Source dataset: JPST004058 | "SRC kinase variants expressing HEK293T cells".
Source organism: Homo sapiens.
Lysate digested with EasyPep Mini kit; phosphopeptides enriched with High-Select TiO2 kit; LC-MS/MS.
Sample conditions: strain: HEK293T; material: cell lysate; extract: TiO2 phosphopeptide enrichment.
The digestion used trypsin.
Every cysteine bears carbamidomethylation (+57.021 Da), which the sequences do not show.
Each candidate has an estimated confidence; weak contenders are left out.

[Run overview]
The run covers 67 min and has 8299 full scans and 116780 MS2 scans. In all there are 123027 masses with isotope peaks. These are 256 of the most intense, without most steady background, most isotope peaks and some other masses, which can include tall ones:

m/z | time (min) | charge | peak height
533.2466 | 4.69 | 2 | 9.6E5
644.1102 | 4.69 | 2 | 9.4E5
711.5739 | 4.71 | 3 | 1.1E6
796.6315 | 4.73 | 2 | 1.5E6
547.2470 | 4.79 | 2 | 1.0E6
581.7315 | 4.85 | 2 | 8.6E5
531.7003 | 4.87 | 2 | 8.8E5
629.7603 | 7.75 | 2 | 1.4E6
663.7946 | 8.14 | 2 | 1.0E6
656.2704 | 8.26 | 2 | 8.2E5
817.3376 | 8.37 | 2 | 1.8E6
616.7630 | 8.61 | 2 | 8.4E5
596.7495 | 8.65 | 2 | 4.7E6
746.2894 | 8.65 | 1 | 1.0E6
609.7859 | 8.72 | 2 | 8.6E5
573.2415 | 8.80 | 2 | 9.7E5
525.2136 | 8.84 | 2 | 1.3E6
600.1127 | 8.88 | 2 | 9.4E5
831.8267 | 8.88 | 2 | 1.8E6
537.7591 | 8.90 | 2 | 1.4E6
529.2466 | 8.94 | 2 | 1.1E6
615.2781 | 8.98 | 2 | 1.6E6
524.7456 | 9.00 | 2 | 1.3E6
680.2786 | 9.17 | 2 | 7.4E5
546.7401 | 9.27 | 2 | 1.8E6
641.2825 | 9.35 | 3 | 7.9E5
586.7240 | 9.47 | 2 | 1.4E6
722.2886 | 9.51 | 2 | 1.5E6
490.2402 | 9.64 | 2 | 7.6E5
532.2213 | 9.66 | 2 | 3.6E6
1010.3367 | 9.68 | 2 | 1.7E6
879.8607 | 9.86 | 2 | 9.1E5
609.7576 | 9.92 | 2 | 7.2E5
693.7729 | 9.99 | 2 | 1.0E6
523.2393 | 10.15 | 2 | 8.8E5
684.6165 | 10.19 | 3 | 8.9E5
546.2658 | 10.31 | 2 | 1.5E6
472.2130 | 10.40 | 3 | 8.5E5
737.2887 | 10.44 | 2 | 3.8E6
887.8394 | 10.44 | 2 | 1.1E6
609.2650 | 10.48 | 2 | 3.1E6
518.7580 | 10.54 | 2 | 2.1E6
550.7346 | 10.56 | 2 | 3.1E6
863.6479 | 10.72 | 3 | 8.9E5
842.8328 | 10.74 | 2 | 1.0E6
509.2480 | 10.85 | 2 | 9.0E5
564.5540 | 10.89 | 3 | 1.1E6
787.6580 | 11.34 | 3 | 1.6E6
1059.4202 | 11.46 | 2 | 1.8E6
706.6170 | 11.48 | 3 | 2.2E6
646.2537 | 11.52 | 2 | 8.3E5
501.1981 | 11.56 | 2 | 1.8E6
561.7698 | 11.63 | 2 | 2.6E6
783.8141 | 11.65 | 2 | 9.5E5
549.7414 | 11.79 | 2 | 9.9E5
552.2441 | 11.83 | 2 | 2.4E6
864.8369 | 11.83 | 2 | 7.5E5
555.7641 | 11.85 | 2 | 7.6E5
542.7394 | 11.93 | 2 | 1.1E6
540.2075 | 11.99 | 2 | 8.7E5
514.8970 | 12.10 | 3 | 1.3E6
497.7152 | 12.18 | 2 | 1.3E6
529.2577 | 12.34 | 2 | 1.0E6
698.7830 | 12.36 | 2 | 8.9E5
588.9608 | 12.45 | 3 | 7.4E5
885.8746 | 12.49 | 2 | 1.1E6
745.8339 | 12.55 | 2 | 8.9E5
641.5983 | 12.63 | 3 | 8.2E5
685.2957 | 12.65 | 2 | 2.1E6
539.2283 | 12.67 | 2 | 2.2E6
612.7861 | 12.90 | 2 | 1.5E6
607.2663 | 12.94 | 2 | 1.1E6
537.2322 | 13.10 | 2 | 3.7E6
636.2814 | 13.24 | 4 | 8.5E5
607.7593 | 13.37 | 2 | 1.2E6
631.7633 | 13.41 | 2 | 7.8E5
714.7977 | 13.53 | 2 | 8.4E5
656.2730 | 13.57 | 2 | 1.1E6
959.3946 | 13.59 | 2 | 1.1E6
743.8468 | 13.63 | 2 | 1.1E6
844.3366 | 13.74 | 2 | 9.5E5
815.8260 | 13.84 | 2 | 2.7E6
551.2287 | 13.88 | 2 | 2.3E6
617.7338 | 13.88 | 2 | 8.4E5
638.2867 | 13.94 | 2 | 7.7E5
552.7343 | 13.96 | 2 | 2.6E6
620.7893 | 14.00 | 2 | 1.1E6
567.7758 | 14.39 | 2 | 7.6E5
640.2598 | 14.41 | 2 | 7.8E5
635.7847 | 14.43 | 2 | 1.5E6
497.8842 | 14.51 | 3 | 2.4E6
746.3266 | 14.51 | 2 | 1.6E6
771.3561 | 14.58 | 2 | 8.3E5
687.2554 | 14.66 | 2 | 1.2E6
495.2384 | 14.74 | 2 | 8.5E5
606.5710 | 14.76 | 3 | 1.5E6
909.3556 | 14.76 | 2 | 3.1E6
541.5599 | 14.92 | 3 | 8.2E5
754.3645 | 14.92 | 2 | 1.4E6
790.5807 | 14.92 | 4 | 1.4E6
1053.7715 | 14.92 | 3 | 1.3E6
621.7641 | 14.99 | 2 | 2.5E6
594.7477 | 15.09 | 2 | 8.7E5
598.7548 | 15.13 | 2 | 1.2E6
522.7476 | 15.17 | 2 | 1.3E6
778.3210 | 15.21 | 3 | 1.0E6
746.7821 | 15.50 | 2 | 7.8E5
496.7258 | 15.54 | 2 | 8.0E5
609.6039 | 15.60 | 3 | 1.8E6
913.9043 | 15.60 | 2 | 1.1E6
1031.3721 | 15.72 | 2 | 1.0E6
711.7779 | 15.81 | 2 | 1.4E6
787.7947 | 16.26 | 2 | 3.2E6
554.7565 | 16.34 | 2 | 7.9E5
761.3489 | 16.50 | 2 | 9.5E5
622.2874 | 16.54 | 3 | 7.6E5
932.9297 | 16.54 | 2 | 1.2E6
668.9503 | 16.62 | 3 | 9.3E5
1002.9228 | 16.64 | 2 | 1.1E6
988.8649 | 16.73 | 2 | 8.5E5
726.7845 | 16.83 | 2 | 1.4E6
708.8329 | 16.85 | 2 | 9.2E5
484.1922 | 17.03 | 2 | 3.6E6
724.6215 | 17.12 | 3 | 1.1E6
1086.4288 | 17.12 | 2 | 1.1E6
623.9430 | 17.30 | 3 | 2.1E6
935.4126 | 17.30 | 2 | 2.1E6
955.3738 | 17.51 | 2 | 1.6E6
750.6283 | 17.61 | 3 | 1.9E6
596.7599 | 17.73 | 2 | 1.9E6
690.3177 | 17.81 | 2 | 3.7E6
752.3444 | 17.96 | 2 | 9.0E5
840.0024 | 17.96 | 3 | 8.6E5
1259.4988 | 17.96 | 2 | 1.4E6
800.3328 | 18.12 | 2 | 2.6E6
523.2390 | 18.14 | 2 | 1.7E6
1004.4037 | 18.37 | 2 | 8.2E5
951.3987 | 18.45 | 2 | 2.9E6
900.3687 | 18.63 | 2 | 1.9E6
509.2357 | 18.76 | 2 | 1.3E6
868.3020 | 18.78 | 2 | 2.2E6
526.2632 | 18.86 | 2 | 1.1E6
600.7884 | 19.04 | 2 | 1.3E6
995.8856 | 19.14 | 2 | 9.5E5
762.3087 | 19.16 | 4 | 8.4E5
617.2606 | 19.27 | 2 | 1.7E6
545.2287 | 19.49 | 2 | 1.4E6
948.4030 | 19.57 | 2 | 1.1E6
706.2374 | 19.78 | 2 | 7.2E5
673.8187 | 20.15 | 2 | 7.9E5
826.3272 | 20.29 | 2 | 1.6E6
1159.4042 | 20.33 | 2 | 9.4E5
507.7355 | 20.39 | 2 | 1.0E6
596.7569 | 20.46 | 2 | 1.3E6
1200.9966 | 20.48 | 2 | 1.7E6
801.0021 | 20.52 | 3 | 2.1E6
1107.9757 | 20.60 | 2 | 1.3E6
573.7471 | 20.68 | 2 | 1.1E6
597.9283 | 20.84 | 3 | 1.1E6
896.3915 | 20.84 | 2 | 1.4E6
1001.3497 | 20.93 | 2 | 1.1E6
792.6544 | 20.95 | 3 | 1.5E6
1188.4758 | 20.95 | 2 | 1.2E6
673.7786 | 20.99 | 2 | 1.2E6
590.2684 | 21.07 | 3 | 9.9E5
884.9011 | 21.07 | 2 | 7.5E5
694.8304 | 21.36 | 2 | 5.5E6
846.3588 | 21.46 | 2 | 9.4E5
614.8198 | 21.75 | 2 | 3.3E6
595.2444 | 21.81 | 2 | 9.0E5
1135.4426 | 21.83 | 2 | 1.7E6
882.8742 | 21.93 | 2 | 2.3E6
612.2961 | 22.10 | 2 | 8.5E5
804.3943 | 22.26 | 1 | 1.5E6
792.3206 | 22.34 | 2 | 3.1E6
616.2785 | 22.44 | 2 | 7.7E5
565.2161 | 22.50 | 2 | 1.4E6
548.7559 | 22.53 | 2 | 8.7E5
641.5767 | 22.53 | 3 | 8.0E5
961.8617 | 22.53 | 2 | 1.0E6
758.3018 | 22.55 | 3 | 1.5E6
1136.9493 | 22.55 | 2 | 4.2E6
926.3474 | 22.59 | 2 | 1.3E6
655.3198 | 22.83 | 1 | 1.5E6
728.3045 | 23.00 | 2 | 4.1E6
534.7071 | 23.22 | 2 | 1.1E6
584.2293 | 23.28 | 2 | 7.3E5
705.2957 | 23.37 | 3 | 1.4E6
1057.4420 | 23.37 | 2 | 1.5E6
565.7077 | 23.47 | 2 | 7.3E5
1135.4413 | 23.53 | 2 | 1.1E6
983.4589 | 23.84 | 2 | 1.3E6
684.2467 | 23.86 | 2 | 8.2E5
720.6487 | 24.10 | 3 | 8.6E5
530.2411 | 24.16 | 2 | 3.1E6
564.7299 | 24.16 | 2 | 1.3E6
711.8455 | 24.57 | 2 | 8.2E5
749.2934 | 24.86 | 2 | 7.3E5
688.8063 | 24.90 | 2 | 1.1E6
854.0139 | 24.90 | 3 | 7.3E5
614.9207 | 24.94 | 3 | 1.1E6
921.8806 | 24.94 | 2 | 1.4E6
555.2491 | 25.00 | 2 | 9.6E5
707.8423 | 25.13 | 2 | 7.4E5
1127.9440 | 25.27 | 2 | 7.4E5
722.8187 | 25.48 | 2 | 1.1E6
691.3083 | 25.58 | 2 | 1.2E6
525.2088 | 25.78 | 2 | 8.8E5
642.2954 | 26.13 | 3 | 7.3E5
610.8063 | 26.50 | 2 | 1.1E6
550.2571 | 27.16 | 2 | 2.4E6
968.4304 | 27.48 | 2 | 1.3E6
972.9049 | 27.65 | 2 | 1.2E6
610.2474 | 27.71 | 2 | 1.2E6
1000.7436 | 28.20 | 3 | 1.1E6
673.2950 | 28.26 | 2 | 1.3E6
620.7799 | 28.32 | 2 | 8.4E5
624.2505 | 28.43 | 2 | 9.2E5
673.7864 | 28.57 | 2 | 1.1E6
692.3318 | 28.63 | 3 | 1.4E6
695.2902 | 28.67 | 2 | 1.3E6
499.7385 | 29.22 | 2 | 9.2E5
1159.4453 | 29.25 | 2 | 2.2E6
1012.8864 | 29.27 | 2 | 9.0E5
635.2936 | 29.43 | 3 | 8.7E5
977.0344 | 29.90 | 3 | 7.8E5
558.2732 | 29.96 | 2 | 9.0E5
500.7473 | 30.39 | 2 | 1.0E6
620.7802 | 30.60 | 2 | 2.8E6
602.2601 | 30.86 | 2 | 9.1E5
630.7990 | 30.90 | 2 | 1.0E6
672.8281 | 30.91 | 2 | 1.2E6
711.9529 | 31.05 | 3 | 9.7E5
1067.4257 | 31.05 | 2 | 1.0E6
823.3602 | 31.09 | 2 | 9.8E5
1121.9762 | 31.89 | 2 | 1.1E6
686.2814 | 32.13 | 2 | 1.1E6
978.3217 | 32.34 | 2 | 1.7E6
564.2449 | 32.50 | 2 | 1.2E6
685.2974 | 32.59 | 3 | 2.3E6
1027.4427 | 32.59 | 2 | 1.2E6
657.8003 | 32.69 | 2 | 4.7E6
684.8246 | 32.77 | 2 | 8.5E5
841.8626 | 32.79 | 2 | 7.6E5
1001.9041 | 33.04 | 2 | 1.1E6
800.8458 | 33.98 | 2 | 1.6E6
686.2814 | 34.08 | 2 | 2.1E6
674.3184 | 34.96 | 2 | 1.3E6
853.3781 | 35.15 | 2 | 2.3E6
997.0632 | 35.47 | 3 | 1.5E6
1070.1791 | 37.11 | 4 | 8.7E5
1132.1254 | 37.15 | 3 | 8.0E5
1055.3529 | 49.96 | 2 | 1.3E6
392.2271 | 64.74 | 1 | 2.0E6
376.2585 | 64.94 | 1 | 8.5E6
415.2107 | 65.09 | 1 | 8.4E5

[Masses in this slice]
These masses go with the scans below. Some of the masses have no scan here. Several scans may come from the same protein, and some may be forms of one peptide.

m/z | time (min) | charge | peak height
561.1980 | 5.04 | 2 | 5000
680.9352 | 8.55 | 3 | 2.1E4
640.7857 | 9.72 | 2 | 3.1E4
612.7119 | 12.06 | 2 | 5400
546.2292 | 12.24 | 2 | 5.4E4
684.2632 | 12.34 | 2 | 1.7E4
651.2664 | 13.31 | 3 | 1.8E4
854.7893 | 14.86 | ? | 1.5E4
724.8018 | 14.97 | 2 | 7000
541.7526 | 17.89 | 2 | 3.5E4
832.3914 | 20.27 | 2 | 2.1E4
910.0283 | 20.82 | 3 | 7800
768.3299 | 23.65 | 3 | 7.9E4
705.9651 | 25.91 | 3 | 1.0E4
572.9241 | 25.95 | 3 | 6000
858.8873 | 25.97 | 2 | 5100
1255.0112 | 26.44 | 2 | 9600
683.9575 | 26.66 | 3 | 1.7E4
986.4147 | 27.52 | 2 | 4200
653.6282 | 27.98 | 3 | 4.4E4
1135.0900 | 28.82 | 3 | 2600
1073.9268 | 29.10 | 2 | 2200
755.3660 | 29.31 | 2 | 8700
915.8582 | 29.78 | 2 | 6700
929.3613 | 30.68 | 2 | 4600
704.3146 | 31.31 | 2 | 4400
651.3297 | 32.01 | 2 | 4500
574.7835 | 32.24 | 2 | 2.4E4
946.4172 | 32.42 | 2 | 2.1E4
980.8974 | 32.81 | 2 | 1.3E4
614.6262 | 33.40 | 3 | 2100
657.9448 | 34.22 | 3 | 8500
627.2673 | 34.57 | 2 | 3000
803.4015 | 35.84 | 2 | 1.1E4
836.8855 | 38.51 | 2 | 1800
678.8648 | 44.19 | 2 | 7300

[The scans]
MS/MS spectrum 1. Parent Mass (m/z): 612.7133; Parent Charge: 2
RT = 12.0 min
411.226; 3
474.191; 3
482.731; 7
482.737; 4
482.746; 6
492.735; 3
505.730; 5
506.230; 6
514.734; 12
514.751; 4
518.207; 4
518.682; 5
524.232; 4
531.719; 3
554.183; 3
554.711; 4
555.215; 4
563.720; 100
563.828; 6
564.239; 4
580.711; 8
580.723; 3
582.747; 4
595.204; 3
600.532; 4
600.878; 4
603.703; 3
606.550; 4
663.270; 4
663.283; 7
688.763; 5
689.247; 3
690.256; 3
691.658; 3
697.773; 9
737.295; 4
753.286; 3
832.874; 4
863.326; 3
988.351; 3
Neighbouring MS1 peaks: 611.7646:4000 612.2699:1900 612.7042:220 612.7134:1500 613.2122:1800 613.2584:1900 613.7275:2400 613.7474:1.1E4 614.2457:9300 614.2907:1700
Marked peaks: -
Sequence: no peptide assigned

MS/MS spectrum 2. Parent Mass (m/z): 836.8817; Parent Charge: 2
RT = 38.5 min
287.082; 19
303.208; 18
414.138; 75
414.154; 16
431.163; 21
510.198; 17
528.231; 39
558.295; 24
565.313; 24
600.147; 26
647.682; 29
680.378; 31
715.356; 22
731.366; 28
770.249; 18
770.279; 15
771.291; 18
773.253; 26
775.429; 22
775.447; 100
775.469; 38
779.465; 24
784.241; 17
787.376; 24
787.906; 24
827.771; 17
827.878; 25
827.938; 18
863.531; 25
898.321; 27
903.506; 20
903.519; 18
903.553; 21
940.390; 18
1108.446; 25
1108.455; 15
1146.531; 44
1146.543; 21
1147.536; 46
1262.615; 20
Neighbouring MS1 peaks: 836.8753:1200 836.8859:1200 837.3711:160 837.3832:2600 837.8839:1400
Marked peaks: 303.21 y(2) +KR, 565.31 y(4) +FD, 775.45 y(6) +PL, 903.51 y(7) +Q, 1146.53 y(8) +Y[Phospho], 715.36 y(11)^2+ +AVL, 414.14 b(3) +Y[Phospho]AV, 770.25 b(5) +LY[Phospho], 898.32 b(6) +Q, 1108.46 b(8) +PL, 287.08 a(2), 787.91 parent-H3PO4^2+, 827.88 parent-H2O^2+, 1147.54 y(8) iso1
Sequence: Y[Phospho]AVLY[Phospho]QPLFDKR (0.99)
Source protein: Nucleosome assembly protein 1-like 1 (NAP1L1, P55209)

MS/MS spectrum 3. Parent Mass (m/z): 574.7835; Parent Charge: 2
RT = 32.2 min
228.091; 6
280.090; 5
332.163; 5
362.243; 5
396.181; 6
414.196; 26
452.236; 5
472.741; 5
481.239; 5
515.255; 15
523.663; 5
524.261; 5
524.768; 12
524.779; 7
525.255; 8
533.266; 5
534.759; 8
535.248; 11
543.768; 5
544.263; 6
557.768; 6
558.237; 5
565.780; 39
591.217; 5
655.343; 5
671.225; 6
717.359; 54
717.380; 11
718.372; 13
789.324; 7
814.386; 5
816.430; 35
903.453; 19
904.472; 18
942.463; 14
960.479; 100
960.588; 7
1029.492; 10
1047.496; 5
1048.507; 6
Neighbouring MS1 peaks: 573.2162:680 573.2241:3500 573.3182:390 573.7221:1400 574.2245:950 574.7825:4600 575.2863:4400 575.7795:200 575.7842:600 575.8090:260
Marked peaks: 717.36 y(5), 816.43 y(6) +V, 903.45 y(7) +S, 452.24 y(7)^2+, 960.48 y(8) +G, 1047.50 y(9) +S, 524.26 y(9)^2+, 942.46 y(8)-H2O, 1029.49 y(9)-H2O, 515.26 y(9)-H2O^2+, 414.20 b(5)-H2O, 565.78 parent-H2O^2+, 1048.51 y(9) iso1
Sequence: TSGSVY[Phospho]ITLK (0.99)
Source protein: Signal recognition particle 14 kDa protein (SRP14, P37108)

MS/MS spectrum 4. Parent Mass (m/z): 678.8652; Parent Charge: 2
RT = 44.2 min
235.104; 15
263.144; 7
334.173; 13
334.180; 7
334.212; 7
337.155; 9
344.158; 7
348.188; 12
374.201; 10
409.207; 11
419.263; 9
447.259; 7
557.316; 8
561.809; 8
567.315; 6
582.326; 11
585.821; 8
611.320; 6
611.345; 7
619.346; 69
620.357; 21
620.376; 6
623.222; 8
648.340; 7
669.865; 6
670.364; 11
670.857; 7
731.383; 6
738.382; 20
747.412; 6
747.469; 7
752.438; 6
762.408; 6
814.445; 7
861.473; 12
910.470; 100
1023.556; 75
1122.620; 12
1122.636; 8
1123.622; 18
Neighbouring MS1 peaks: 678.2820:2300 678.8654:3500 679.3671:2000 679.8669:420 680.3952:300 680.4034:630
Marked peaks: 409.21 y(3) +FDK, 619.35 y(5) +PL, 747.41 y(6) +Q, 374.20 y(6)^2+, 910.47 y(7) +Y, 1023.56 y(8) +L, 1122.62 y(9) +V, 561.81 y(9)^2+, 235.10 b(2) +YA, 334.17 b(3) +V, 447.26 b(4) +L, 738.38 b(6) +YQ, 419.26 a(4), 669.87 parent-H2O^2+, 670.36 parent-NH3^2+
Sequence: YAVLYQPLFDK (0.99)
Source protein: Nucleosome assembly protein 1-like 1 (NAP1L1, P55209)

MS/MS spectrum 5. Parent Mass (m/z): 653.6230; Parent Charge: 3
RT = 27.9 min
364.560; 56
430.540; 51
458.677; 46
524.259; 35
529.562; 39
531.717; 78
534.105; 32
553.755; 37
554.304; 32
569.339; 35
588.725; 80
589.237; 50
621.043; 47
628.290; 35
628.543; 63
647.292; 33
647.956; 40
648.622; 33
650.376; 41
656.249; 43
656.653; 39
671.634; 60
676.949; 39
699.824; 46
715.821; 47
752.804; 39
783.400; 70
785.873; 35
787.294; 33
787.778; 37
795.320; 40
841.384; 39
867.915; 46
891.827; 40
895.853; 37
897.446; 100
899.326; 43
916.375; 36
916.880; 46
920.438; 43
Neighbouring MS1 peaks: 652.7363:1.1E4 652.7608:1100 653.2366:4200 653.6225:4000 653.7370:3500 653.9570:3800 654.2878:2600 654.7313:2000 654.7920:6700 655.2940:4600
Marked peaks: 656.25 y(4), 787.29 y(5) +M, 531.72 y(7)^2+ +FQ, 588.73 y(9)^2+ +GG, 783.40 b(7), 897.45 b(9) +GG, 650.38 b(6)-H2O, 647.96 parent-NH3^3+
Sequence: TREPALDGGFQMHY[Phospho]EK (0.90)
Source protein: EP300-interacting inhibitor of differentiation 1 (EID1, Q9Y6B2)

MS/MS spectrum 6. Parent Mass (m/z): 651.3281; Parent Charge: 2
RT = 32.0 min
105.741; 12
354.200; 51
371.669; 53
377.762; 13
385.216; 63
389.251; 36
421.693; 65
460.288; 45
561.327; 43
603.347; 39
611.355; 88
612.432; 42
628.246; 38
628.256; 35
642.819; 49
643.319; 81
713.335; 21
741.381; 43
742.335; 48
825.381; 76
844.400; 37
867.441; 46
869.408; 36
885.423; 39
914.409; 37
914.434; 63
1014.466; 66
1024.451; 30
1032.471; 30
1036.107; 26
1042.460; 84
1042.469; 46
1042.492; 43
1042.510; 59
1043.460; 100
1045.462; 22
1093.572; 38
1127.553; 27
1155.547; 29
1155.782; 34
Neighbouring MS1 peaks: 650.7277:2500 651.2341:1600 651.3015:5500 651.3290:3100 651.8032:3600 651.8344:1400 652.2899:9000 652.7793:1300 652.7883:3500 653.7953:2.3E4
Marked peaks: 561.33 y(5), 1032.47 y(8) +DY[Phospho]I, 385.22 b(3) +RLD, 628.25 b(4) +Y[Phospho], 421.69 b(6)^2+ +IT, 1042.46 b(8) +AE, 1155.55 b(9) +I, 1014.47 y(8)-H2O, 1127.55 y(9)-H2O, 1024.45 b(8)-H2O, 642.82 parent-NH3^2+
Sequence: RLDY[Phospho]ITAEIK (0.99)
Source protein: Prefoldin subunit 6 (PFDN6, O15212)

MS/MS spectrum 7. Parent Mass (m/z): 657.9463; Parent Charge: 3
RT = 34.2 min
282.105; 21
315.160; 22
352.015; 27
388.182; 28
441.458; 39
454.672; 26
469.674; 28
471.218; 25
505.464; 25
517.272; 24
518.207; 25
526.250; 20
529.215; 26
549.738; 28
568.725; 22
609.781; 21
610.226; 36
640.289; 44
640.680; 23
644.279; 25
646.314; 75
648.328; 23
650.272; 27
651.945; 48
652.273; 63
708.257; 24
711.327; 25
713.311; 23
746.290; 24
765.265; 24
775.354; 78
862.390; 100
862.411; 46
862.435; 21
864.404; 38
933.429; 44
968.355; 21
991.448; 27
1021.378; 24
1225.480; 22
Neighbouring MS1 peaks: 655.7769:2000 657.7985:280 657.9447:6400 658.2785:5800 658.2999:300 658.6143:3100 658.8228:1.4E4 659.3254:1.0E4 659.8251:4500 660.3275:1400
Marked peaks: 517.27 y(4), 646.31 y(5) +E, 775.35 y(6) +E, 388.18 y(6)^2+, 862.39 y(7) +S, 933.43 y(8) +A, 640.29 b(7)-H3PO4, 711.33 b(8)-H3PO4, 1021.38 b(10)-H2O, 651.95 parent-H2O^3+, 652.27 parent-NH3^3+
Sequence: TES[Phospho]PATAAETASEELDNR (0.55) / T[Phospho]ESPATAAETASEELDNR (0.25) / TESPAT[Phospho]AAETASEELDNR (0.10)
The site of the modification is ambiguous.
Source protein: Structural maintenance of chromosomes protein 4 (SMC4, Q9NTJ3)

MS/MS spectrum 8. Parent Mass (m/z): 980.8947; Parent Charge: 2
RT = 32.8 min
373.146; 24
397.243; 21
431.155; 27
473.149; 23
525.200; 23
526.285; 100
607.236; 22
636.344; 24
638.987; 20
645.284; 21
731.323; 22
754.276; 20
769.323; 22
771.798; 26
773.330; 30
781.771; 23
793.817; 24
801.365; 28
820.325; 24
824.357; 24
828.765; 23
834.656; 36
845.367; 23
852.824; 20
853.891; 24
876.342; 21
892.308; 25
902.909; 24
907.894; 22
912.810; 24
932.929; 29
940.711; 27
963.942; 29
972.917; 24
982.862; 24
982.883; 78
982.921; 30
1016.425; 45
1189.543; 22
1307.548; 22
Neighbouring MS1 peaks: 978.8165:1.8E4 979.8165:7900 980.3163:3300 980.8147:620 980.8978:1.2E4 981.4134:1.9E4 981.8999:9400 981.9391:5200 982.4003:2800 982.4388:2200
Marked peaks: 820.33 y(13)^2+, 607.24 b(6)-H2O
Sequence: SAYDSTMETMNY[Phospho]AQIR (0.25) / SAYDS[Phospho]TMETMNYAQIR (0.10) / SAYDST[Phospho]METMNYAQIR (0.10) / S[Phospho]AYDSTMETMNYAQIR (0.05)
The site of the modification is ambiguous.
Source protein: ATP-citrate synthase (ACLY, P53396), if the peptide is right

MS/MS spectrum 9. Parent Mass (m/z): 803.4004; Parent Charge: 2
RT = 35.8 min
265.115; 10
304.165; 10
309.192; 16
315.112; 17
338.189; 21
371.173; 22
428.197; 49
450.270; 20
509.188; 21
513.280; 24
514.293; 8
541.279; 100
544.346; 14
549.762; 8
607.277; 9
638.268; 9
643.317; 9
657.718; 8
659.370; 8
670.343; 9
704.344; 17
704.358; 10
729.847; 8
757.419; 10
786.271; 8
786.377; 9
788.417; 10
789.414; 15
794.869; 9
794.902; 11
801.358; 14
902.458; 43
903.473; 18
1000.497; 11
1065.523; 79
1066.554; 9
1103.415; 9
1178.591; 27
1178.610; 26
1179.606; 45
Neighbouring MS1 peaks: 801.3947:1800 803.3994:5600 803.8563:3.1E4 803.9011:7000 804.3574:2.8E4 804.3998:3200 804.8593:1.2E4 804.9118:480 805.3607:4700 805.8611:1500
Marked peaks: 544.35 y(5), 659.37 y(6) +D, 788.42 y(7) +E, 902.46 y(8) +N, 1065.52 y(9) +Y, 1178.61 y(10) +I, 315.11 b(3) +GPC, 428.20 b(4) +I, 541.28 b(5) +I, 704.34 b(6) +Y, 801.36 b(7)-NH3, 371.17 PCI internal
Sequence: GPCIIYNEDNGIIK (0.99)
Source protein: Large ribosomal subunit protein uL4 (RPL4, P36578)

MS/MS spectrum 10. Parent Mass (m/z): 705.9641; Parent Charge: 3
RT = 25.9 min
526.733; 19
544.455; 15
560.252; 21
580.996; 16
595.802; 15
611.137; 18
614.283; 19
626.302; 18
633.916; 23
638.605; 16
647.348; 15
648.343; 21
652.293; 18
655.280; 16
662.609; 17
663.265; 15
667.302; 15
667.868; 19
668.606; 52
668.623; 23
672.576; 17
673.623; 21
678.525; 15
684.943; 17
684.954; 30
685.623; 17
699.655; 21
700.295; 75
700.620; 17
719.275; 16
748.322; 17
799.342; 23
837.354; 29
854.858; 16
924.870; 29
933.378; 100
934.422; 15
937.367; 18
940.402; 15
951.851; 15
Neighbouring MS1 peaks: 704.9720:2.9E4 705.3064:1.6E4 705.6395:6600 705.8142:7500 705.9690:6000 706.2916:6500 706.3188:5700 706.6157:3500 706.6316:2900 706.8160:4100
Marked peaks: 837.35 y(7), 933.38 y(15)^2+, 560.25 b(9)^2+, 924.87 y(15)-NH3^2+, 700.30 parent-NH3^3+
Sequence: IHTGDRPY[Phospho]VCPFDGCNK (0.60)
Source protein: Transcriptional repressor protein YY1 (YY1, P25490), if the peptide is right

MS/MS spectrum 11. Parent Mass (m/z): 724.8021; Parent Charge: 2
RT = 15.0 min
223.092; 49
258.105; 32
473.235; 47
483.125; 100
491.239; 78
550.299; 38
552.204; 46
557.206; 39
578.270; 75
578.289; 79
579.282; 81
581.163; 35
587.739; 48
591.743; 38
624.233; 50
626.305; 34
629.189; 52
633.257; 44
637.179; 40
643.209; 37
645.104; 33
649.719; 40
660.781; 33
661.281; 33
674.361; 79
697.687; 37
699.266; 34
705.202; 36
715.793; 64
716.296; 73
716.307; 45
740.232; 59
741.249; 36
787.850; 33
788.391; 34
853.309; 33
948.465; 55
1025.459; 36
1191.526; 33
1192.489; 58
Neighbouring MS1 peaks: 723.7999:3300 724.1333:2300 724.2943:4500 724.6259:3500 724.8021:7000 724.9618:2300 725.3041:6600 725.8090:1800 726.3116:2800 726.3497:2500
Marked peaks: 491.24 y(4), 578.27 y(5) +S, 948.47 y(8) +EQL, 258.11 b(2) +EQ, 473.24 y(4)-H2O, 587.74 y(9)-NH3^2+, 483.13 b(3)-H2O, 740.23 b(5)-H2O, 853.31 b(6)-H2O, 715.79 parent-H2O^2+, 716.30 parent-NH3^2+
Sequence: EQY[Phospho]EQLSQSEK (0.90)
Source protein: Partitioning defective 3 homolog (PARD3, Q8TEW0)

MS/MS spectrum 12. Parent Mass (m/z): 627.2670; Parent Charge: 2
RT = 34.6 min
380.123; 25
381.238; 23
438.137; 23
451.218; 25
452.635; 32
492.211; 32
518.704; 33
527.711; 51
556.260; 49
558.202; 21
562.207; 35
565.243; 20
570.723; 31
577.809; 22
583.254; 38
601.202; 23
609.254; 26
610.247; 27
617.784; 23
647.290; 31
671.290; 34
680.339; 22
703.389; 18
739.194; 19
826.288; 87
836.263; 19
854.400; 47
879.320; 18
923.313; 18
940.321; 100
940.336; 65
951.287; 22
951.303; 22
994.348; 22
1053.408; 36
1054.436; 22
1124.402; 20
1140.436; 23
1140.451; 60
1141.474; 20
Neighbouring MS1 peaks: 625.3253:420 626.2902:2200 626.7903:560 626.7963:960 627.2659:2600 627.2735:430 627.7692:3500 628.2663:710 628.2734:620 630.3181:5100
Marked peaks: 583.25 y(4), 826.29 y(5) +Y[Phospho], 940.32 y(6) +N, 1053.41 y(7) +L, 1140.44 y(8) +S, 570.72 y(8)^2+, 671.29 b(5), 565.24 y(4)-H2O, 923.31 y(6)-NH3, 518.70 y(7)-NH3^2+, 562.21 y(8)-NH3^2+
Sequence: LSLNY[Phospho]ECFK (0.99)
Source protein: E3 ubiquitin-protein ligase listerin (LTN1, O94822)

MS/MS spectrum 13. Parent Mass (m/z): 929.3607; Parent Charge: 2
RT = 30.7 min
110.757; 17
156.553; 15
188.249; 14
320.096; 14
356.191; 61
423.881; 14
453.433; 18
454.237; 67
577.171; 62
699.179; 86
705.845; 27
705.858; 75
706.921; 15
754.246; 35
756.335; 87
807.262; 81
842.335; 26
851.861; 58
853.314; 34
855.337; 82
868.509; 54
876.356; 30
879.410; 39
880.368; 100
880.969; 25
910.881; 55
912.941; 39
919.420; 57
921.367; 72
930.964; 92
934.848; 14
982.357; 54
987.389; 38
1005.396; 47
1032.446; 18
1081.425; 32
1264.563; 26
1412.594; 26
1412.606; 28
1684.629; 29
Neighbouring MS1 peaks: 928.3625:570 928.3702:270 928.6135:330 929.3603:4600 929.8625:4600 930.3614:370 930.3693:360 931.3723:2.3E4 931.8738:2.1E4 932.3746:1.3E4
Marked peaks: 876.36 y(6), 1005.40 y(7) +E, 577.17 b(4), 853.31 b(6) +YI, 982.36 b(7) +E, 987.39 y(7)-H2O, 880.37 parent-H3PO4^2+
Sequence: GY[Phospho]FEYIEENKY[Phospho]SR (0.60) / GYFEY[Phospho]IEENKY[Phospho]SR (0.20)
The site of the modification is ambiguous.
Source protein: Heterogeneous nuclear ribonucleoprotein U (HNRNPU, Q00839), if the peptide is right

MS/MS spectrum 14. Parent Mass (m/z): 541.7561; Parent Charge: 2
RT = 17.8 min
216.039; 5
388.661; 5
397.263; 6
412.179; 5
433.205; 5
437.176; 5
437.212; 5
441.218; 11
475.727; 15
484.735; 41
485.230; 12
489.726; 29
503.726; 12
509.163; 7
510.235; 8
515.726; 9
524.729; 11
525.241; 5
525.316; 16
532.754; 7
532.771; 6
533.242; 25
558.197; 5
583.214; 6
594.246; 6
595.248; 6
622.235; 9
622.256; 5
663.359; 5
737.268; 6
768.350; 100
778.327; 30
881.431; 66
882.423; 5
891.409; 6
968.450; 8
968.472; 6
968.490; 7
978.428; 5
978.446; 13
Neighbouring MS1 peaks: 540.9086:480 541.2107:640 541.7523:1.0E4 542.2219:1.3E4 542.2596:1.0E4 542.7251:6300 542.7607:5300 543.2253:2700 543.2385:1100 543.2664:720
Marked peaks: 397.26 y(3) +HIK, 525.32 y(4) +Q, 768.35 y(5) +Y[Phospho], 881.43 y(6) +L, 441.22 y(6)^2+, 968.45 y(7) +S, 484.74 y(7)^2+, 558.20 b(4), 475.73 y(7)-H2O^2+, 532.75 parent-H2O^2+, 533.24 parent-NH3^2+
Sequence: NSLY[Phospho]QHIK (0.99)
Source protein: GDNF-inducible zinc finger protein 1 (GZF1, Q9H116)

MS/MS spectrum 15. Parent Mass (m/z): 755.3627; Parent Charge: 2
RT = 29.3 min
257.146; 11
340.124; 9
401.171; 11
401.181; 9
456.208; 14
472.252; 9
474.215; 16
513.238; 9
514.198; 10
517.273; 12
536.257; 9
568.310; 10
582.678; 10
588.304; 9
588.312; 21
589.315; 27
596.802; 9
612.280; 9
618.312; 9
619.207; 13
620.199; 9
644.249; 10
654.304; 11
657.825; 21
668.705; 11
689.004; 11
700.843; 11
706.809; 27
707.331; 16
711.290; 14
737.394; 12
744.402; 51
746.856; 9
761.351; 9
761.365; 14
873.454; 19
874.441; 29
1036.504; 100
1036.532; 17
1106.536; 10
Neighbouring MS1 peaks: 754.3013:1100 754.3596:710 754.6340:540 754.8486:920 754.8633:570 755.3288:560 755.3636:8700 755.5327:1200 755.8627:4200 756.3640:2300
Marked peaks: 517.27 y(5), 588.31 y(6) +A, 744.40 y(8) +GV, 873.45 y(9) +E, 1036.50 y(10) +Y, 596.80 y(12)^2+ +GV, 654.30 y(13)^2+ +D, 474.22 b(5), 1106.54 b(11), 456.21 b(5)-H2O, 746.86 parent-NH3^2+
Sequence: TTDGVYEGVAIGGDR (0.99)
Source protein: ATP-citrate synthase (ACLY, P53396)

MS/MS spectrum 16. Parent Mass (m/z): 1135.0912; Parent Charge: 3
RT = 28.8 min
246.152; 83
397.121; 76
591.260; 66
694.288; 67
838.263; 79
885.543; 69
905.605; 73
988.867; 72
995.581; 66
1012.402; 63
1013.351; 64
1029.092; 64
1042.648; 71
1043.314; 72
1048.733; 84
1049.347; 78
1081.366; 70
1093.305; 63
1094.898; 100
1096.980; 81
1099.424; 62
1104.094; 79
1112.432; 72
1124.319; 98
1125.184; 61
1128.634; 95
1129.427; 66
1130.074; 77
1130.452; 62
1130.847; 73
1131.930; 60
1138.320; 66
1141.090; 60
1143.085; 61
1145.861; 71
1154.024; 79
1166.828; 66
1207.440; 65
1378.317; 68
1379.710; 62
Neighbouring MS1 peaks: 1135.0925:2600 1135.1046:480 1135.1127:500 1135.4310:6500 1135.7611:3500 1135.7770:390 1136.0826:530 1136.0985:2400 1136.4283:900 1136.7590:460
Marked peaks: -
Sequence: no peptide assigned

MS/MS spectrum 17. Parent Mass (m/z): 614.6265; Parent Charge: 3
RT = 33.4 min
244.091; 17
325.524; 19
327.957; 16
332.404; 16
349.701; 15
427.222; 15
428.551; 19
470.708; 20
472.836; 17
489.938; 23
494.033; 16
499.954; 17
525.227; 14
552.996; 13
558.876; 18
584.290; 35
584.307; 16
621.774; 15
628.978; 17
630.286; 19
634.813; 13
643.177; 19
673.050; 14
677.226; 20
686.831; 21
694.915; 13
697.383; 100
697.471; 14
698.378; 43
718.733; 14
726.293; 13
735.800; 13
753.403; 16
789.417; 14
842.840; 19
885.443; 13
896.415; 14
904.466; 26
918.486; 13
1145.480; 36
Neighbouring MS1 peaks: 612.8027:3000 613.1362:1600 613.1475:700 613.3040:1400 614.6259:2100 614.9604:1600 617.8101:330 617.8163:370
Marked peaks: 1145.48 y(9), 584.29 b(5), 697.38 b(6) +I, 470.71 b(7)^2+ +Y[Phospho], 885.44 y(8)-NH3, 726.29 b(12)-H2O^2+
Sequence: RGPCIIY[Phospho]NEDNGIIK (0.60)
Source protein: Large ribosomal subunit protein uL4 (RPL4, P36578), if the peptide is right

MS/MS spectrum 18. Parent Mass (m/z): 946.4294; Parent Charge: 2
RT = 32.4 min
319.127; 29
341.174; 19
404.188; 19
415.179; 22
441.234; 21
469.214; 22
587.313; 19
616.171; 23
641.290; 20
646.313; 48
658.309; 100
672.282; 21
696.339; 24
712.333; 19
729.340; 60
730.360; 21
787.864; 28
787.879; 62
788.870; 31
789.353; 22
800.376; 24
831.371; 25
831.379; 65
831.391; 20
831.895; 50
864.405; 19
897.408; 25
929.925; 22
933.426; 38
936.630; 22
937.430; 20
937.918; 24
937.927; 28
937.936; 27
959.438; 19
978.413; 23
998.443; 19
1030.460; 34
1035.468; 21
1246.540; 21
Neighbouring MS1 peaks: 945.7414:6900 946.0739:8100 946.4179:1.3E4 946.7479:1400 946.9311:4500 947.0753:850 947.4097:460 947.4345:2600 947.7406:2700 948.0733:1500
Marked peaks: 404.19 y(3) +DNR, 646.31 y(5) +EL, 933.43 y(8) +ASE, 787.86 y(15)^2+, 831.38 y(16)^2+ +S, 415.18 b(4), 658.31 b(7) +ATA, 729.34 b(8) +A, 959.44 b(10) +ET, 1030.46 b(11) +A, 1246.54 b(13) +SE, 937.43 parent-H2O^2+, 937.92 parent-NH3^2+, 937.93 parent-H2O^2+ iso1, 937.94 parent-H2O^2+ iso1
Sequence: TESPATAAETASEELDNR (0.99)
Source protein: Structural maintenance of chromosomes protein 4 (SMC4, Q9NTJ3)

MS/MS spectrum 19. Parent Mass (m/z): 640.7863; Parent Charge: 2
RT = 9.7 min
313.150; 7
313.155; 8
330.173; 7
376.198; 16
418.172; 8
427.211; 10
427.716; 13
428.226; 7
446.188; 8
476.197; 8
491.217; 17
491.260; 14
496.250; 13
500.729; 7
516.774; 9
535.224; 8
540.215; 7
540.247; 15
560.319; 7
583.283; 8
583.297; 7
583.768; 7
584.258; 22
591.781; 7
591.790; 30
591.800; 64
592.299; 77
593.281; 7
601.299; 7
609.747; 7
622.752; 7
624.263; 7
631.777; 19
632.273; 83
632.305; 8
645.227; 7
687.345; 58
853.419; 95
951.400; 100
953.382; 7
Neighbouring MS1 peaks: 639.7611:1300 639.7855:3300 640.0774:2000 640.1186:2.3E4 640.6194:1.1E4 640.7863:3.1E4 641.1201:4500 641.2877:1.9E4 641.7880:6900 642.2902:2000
Marked peaks: 376.20 y(3) +SNR, 491.22 y(4) +D, 687.35 y(6) +PV, 951.40 y(8) +PS[Phospho], 476.20 y(8)^2+, 540.25 y(9)^2+ +K, 583.77 y(10)^2+ +S, 330.17 b(3) +NSK, 853.42 y(8)-H3PO4, 427.21 y(8)-H3PO4^2+, 491.26 y(9)-H3PO4^2+, 313.15 b(3)-NH3, 496.25 b(5)-H3PO4, 591.80 parent-H3PO4^2+, 631.78 parent-H2O^2+, 632.27 parent-NH3^2+, 592.30 parent-H3PO4^2+ iso1
Sequence: NSKPS[Phospho]PVDSNR (0.99)
Source protein: Partitioning defective 3 homolog (PARD3, Q8TEW0)

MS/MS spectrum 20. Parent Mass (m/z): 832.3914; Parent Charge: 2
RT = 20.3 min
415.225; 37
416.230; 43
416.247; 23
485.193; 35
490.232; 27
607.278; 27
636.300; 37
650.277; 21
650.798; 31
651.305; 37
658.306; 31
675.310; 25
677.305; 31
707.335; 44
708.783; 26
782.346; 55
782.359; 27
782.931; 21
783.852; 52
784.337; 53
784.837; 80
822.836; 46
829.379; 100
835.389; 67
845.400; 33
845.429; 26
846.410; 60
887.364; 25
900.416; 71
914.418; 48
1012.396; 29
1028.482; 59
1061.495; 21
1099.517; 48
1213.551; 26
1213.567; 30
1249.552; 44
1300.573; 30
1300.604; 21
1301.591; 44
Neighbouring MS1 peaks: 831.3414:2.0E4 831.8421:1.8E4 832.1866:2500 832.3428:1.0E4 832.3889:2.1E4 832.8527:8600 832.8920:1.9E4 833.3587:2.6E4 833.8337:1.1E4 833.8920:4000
Marked peaks: 415.23 y(4), 658.31 y(7) +GAD, 829.38 y(10) +GGG, 900.42 y(11) +A, 1028.48 y(13) +GA, 1099.52 y(14) +A, 1213.55 y(16) +GG, 607.28 y(16)^2+, 1300.57 y(17) +S, 650.80 y(17)^2+, 707.34 y(18)^2+ +L, 636.30 b(7), 835.39 b(10) +GAA, 1249.55 b(16), 490.23 b(5)-H2O, 675.31 b(8)-H2O, 651.31 y(17)^2+ iso1
Sequence: SYLSGGAGAAGGGGADPGNK (0.90)
Source protein: Transcriptional repressor protein YY1 (YY1, P25490)

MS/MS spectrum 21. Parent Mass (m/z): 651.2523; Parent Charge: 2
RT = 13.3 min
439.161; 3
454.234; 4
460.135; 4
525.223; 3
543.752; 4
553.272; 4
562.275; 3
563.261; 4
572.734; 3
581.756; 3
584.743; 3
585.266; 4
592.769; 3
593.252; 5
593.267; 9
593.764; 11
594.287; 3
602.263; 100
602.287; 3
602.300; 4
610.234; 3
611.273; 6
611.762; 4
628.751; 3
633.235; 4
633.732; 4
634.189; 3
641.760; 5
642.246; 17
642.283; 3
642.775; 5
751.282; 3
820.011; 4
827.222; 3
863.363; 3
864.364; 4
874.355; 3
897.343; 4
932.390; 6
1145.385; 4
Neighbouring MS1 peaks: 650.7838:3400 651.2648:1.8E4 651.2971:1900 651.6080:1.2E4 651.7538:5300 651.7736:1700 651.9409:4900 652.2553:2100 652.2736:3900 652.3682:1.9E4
Marked peaks: 863.36 y(7), 1145.39 y(9) +DS[Phospho], 932.39 y(8)-H3PO4, 454.23 b(4)-H3PO4, 602.26 parent-H3PO4^2+, 642.25 parent-H2O^2+, 439.16 S[Phospho]LGT internal
Sequence: RDS[Phospho]LGTY[Phospho]SSR (0.55) / RDS[Phospho]LGTYS[Phospho]SR (0.10) / RDS[Phospho]LGTYSS[Phospho]R (0.10) / RDSLGTY[Phospho]S[Phospho]SR (0.05)
The site of the modification is ambiguous.
Source protein: 182 kDa tankyrase-1-binding protein (TNKS1BP1, Q9C0C2), if the peptide is right

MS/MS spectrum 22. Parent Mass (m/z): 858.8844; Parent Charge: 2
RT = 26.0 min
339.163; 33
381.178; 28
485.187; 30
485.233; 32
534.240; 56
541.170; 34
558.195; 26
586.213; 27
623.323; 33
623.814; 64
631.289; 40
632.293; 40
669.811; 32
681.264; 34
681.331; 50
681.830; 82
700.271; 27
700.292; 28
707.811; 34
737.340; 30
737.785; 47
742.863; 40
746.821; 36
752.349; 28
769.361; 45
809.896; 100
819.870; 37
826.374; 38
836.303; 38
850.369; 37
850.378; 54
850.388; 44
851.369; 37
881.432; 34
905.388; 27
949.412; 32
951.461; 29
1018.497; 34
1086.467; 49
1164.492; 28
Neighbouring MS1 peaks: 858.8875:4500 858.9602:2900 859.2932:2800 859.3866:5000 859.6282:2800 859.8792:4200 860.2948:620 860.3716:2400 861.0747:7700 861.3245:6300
Marked peaks: 534.24 y(4), 631.29 y(5) +P, 881.43 y(7) +LH, 1018.50 y(8) +H, 623.32 y(10)^2+ +NI, 949.41 b(7), 1086.47 b(8) +H, 681.26 b(5)-H2O, 809.90 parent-H3PO4^2+, 850.37 parent-NH3^2+, 485.19 PEEE internal
Sequence: Y[Phospho]LDNIHLHPEEEK (0.99)
Source protein: UBX domain-containing protein 6 (UBXN6, Q9BZV1)

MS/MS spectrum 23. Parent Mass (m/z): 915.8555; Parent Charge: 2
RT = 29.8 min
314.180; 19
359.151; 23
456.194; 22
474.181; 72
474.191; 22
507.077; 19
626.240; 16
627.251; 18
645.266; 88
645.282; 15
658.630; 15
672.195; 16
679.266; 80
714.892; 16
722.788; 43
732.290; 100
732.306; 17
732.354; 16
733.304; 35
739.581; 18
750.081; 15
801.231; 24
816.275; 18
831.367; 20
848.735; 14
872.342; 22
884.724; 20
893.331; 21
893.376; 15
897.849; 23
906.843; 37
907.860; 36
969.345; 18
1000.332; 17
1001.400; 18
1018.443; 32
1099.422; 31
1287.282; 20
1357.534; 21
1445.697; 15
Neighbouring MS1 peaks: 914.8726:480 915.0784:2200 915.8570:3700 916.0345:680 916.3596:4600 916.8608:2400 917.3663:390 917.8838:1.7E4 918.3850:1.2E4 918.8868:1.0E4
Marked peaks: 645.27 y(5), 732.29 y(6) +S, 831.37 y(7) +V, 1357.53 y(10) +PY[Phospho]W, 679.27 y(10)^2+, 722.79 y(11)^2+ +S, 474.18 b(5), 1000.33 b(8) +PY[Phospho]W, 1099.42 b(9) +V, 627.25 y(5)-H2O, 906.84 parent-H2O^2+, 626.24 PY[Phospho]WV internal
Sequence: AAEDSPY[Phospho]WVSPAY[Phospho]SK (0.85)
Source protein: WD repeat-containing protein 70 (WDR70, Q9NW82)

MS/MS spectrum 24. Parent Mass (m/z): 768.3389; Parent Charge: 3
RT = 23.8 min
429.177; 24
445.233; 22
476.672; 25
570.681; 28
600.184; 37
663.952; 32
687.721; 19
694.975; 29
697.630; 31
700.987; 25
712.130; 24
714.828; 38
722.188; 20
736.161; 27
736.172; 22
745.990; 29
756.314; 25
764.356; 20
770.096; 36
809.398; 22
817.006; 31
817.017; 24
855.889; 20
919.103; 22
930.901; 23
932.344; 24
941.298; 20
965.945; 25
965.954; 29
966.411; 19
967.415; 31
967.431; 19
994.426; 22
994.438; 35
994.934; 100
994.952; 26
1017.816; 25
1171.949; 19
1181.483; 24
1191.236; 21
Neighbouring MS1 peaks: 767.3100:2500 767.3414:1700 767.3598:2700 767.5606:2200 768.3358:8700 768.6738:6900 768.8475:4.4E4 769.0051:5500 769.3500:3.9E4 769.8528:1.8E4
Marked peaks: 994.43 y(18)^2+, 700.99 y(19)^3+ +L, 764.36 y(14)-H3PO4^2+
Sequence: DSLGAYAS[Phospho]QDANEQGQDLGKR (0.35) / DSLGAY[Phospho]ASQDANEQGQDLGKR (0.20)
The site of the modification is ambiguous.
Source protein: 182 kDa tankyrase-1-binding protein (TNKS1BP1, Q9C0C2), if the peptide is right

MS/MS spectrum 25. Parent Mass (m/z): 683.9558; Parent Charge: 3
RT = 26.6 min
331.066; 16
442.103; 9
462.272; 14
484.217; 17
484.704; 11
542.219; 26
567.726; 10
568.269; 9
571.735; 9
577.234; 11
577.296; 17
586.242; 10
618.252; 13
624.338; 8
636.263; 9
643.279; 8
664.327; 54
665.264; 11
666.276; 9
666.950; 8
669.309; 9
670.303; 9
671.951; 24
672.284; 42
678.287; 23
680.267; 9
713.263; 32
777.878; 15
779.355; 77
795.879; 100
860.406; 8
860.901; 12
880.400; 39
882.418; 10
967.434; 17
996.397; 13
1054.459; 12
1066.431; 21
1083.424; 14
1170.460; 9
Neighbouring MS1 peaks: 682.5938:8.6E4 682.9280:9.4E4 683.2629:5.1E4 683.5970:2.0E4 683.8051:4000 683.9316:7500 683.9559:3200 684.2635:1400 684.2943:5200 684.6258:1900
Marked peaks: 462.27 y(4), 577.30 y(5) +D, 664.33 y(6) +S, 779.36 y(7) +D, 880.40 y(8) +T, 967.43 y(9) +S, 484.22 y(9)^2+, 1054.46 y(10) +S, 669.31 y(12)^2+ +PW, 795.88 y(14)^2+ +PR, 860.41 y(15)^2+ +E, 331.07 b(2) +Y[Phospho]S, 713.26 b(5) +EPR, 996.40 b(7) +PW, 1083.42 b(8) +S, 542.22 b(8)^2+, 1170.46 b(9) +S, 636.26 b(10)^2+ +T, 442.10 b(3)-H2O, 678.29 parent-NH3^3+, 860.90 y(15)^2+ iso1
Sequence: Y[Phospho]SEPRPWSSTDSDSSLR (0.99)
Source protein: R3H domain-containing protein 1 (R3HDM1, Q15032)

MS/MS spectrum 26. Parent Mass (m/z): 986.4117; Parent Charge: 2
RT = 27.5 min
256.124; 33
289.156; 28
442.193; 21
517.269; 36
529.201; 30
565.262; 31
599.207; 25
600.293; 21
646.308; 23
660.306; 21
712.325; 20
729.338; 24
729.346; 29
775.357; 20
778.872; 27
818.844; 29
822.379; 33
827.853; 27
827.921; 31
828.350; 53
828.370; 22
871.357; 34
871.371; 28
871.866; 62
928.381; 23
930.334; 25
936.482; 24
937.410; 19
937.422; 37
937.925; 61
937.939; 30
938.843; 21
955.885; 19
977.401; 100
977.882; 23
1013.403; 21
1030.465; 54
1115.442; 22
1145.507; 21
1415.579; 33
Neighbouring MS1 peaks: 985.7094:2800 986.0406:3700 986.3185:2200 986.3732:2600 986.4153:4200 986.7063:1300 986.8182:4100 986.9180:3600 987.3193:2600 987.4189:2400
Against scan 18, this peptide measures about 79.96 Da heavier. Recurring here: scan 18's b(8), b(11) and y(5). Shifted by that mass, divided by the ion's charge: that scan's y(8) to 1013.40, y(15)^2+ to 827.85, y(16)^2+ to 871.37.
Marked peaks: 289.16 y(2) +NR, 517.27 y(4) +LD, 646.31 y(5) +E, 775.36 y(6) +E, 1013.40 y(8) +AS[Phospho], 827.85 y(15)^2+, 871.37 y(16)^2+ +S, 729.34 b(8), 1030.47 b(11) +ETA, 1145.51 y(10)-H3PO4, 778.87 y(15)-H3PO4^2+, 818.84 y(15)-H2O^2+, 822.38 y(16)-H3PO4^2+, 937.42 parent-H3PO4^2+, 977.40 parent-H2O^2+, 977.88 parent-NH3^2+, 828.35 y(15)^2+ iso1, 937.93 parent-H3PO4^2+ iso1
Sequence: TESPATAAETAS[Phospho]EELDNR (0.50) / TESPATAAET[Phospho]ASEELDNR (0.45)
The site of the modification is ambiguous.
Source protein: Structural maintenance of chromosomes protein 4 (SMC4, Q9NTJ3)

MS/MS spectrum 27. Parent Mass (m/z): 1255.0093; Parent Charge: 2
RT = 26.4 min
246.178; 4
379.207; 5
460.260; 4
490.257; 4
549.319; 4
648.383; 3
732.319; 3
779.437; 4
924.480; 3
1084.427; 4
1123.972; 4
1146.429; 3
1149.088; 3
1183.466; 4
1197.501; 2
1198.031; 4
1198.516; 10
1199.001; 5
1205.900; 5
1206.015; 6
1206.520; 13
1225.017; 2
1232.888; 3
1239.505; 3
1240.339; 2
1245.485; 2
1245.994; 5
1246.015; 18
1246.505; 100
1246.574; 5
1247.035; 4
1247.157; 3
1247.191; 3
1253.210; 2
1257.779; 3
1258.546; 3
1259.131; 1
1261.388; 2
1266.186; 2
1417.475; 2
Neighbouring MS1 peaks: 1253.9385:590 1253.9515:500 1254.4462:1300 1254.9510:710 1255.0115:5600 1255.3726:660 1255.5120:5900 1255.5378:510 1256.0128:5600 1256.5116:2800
Marked peaks: 246.18 y(2) +VK, 490.26 y(4) +ED, 1417.48 y(11), 379.21 b(3) +QHL, 549.32 b(5) +VA, 648.38 b(6) +V, 460.26 b(4)-H2O, 1206.02 parent-H3PO4^2+, 1246.02 parent-H2O^2+, 1246.51 parent-NH3^2+, 1206.52 parent-H3PO4^2+ iso1
Sequence: QHLVAVEEDAES[Phospho]EDEEEEDVK (0.55)
Source protein: Nucleophosmin (NPM1, P06748), if the peptide is right

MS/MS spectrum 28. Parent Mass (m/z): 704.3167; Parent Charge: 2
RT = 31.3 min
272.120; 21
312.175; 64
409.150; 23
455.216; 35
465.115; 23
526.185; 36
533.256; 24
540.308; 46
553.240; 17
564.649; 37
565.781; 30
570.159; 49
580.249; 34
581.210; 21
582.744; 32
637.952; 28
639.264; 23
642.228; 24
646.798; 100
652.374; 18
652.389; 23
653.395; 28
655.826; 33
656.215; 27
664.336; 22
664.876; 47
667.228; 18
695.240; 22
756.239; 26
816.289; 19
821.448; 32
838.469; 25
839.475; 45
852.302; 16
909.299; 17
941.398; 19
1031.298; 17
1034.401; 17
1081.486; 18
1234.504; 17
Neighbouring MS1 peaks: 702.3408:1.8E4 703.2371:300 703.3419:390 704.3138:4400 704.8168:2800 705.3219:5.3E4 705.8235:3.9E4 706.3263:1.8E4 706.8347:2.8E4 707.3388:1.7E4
Marked peaks: 312.18 y(2) +HR, 652.39 y(5) +IQV, 838.47 y(6) +W, 646.80 y(9)^2+ +PNY[Phospho], 570.16 b(4), 756.24 b(5) +W, 821.45 y(6)-NH3, 852.30 b(6)-NH3
Sequence: DPNY[Phospho]WIQVHR (0.99)
Source protein: Partitioning defective 3 homolog (PARD3, Q8TEW0)

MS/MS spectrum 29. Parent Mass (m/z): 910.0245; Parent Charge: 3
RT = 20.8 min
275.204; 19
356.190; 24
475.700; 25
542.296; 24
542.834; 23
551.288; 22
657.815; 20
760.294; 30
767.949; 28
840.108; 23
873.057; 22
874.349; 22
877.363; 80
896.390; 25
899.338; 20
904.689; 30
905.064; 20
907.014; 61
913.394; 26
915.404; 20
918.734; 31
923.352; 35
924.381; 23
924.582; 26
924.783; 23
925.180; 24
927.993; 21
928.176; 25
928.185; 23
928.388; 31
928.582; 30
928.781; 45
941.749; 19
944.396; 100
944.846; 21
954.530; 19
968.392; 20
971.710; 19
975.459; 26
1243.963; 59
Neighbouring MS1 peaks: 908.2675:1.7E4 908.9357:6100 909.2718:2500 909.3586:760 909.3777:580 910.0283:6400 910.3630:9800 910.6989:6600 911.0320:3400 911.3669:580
Marked peaks: 275.20 y(2) +KK, 954.53 y(8), 542.30 y(9)^2+ +E, 1243.96 y(20)^2+, 356.19 b(3) +LQN, 760.29 b(6) +CED, 877.36 parent-H3PO4^3+
Sequence: LQNCEDEDS[Phospho]DEDDELDSVQHKK (0.45) / LQNCEDEDSDEDDELDS[Phospho]VQHKK (0.20)
The site of the modification is ambiguous.
Source protein: Striatin-4 (STRN4, Q9NRL3), if the peptide is right

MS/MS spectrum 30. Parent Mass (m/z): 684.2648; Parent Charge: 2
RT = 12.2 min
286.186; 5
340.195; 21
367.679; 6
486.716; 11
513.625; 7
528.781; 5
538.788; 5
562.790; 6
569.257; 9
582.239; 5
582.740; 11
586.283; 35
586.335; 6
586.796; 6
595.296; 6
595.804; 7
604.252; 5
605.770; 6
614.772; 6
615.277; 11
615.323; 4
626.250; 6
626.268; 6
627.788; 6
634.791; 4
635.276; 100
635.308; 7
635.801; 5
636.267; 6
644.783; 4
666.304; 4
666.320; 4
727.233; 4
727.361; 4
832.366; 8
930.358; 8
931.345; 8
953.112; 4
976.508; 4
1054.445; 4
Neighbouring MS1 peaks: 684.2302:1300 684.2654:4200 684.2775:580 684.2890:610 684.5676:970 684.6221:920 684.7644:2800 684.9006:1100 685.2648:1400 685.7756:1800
Marked peaks: -
Sequence: no confident match

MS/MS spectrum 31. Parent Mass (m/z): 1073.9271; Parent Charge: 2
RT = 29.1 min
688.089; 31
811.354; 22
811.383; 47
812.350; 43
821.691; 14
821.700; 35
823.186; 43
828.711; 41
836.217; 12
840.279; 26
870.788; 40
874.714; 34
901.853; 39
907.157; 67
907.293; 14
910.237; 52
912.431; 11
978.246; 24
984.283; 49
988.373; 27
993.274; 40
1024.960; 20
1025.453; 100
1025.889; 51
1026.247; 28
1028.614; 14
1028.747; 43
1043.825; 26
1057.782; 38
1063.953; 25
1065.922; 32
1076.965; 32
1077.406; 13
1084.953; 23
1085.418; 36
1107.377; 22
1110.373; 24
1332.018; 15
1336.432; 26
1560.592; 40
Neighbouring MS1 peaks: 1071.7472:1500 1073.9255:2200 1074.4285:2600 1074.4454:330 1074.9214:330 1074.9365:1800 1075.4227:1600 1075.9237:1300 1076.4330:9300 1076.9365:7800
Marked peaks: 811.35 y(7), 1107.38 y(9) +S[Phospho]E, 812.35 b(7)
Sequence: TMIVHDDVES[Phospho]EPAMTPS[Phospho]K (0.30) / TMIVHDDVES[Phospho]EPAMT[Phospho]PSK (0.25)
The site of the modification is ambiguous.
Source protein: Mitogen-activated protein kinase kinase kinase kinase 4 (MAP4K4, O95819), if the peptide is right

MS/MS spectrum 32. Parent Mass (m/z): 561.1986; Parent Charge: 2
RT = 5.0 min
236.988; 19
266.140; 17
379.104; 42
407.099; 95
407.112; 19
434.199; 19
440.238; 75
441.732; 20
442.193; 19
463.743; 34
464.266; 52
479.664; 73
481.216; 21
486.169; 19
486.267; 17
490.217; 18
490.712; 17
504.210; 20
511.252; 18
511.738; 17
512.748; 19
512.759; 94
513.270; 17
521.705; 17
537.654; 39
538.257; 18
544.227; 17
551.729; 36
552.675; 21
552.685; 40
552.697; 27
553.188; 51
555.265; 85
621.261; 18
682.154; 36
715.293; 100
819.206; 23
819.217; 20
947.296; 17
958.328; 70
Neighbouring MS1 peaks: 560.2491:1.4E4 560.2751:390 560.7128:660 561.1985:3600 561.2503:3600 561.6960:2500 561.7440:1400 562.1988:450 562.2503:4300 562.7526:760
Marked peaks: 440.24 y(3) +HQR, 555.27 y(4) +D, 715.29 y(5) +C, 958.33 y(6) +Y[Phospho], 479.66 y(6)^2+, 407.10 b(2) +YY[Phospho], 682.15 b(4) +CD, 819.22 b(5) +H, 379.10 a(2), 552.69 parent-NH3^2+, 553.19 parent-NH3^2+ iso1
Sequence: YY[Phospho]CDHQR (0.98)
Source protein: R3H domain-containing protein 1 (R3HDM1, Q15032)

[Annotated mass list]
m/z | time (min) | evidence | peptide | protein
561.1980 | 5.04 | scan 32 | YY[Phospho]CDHQR | R3HDM1
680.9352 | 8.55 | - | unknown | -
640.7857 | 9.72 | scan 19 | NSKPS[Phospho]PVDSNR | PARD3
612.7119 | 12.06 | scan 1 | unknown | -
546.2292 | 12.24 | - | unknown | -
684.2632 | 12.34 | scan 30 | unknown | -
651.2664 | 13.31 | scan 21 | RDS[Phospho]LGTY[Phospho]SSR (uncertain) | TNKS1BP1, if the peptide is right
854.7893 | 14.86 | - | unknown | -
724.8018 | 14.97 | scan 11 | EQY[Phospho]EQLSQSEK | PARD3
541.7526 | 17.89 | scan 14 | NSLY[Phospho]QHIK | GZF1
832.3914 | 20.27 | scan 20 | SYLSGGAGAAGGGGADPGNK | YY1
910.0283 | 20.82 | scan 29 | LQNCEDEDS[Phospho]DEDDELDSVQHKK (only a guess) | STRN4, if the peptide is right
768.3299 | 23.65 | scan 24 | DSLGAYAS[Phospho]QDANEQGQDLGKR (only a guess) | TNKS1BP1, if the peptide is right
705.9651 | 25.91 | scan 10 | IHTGDRPY[Phospho]VCPFDGCNK (uncertain) | YY1, if the peptide is right
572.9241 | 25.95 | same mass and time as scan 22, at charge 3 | Y[Phospho]LDNIHLHPEEEK | UBXN6
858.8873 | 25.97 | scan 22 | Y[Phospho]LDNIHLHPEEEK | UBXN6
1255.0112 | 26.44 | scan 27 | QHLVAVEEDAES[Phospho]EDEEEEDVK (uncertain) | NPM1, if the peptide is right
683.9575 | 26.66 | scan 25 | Y[Phospho]SEPRPWSSTDSDSSLR | R3HDM1
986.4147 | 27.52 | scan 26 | TESPATAAETAS[Phospho]EELDNR (site uncertain) | SMC4
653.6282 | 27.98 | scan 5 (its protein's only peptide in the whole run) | TREPALDGGFQMHY[Phospho]EK | EID1 (rests on one peptide)
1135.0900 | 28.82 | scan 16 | unknown | -
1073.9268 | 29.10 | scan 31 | TMIVHDDVES[Phospho]EPAMTPS[Phospho]K (only a guess) | MAP4K4, if the peptide is right
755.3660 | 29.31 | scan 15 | TTDGVYEGVAIGGDR | ACLY
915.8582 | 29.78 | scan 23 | AAEDSPY[Phospho]WVSPAY[Phospho]SK | WDR70
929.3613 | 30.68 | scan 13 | GY[Phospho]FEYIEENKY[Phospho]SR (uncertain) | HNRNPU, if the peptide is right
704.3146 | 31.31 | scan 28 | DPNY[Phospho]WIQVHR | PARD3
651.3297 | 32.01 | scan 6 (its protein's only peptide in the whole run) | RLDY[Phospho]ITAEIK | PFDN6 (rests on one peptide)
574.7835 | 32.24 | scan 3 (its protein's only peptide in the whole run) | TSGSVY[Phospho]ITLK | SRP14 (rests on one peptide)
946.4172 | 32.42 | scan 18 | TESPATAAETASEELDNR | SMC4
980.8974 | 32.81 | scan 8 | SAYDSTMETMNY[Phospho]AQIR (only a guess) | ACLY, if the peptide is right
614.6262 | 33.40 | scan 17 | RGPCIIY[Phospho]NEDNGIIK (uncertain) | RPL4, if the peptide is right
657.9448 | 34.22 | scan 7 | TES[Phospho]PATAAETASEELDNR (site uncertain) | SMC4
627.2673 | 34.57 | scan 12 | LSLNY[Phospho]ECFK | LTN1
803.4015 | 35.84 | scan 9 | GPCIIYNEDNGIIK | RPL4
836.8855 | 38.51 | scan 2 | Y[Phospho]AVLY[Phospho]QPLFDKR | NAP1L1
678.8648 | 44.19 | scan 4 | YAVLYQPLFDK | NAP1L1

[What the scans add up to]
- Scans 2 and 4: 2 peptides of Nucleosome assembly protein 1-like 1 (NAP1L1, P55209). These scans cover residues 106-117 of its 391 residues.
- Scans 11, 19 and 28: 3 peptides of Partitioning defective 3 homolog (PARD3, Q8TEW0). These scans cover residues 41-50, 364-374 and 1135-1145 of its 1356 residues.
- Scans 25 and 32: 2 peptides of R3H domain-containing protein 1 (R3HDM1, Q15032). These scans cover residues 354-370 and 856-862 of its 1099 residues.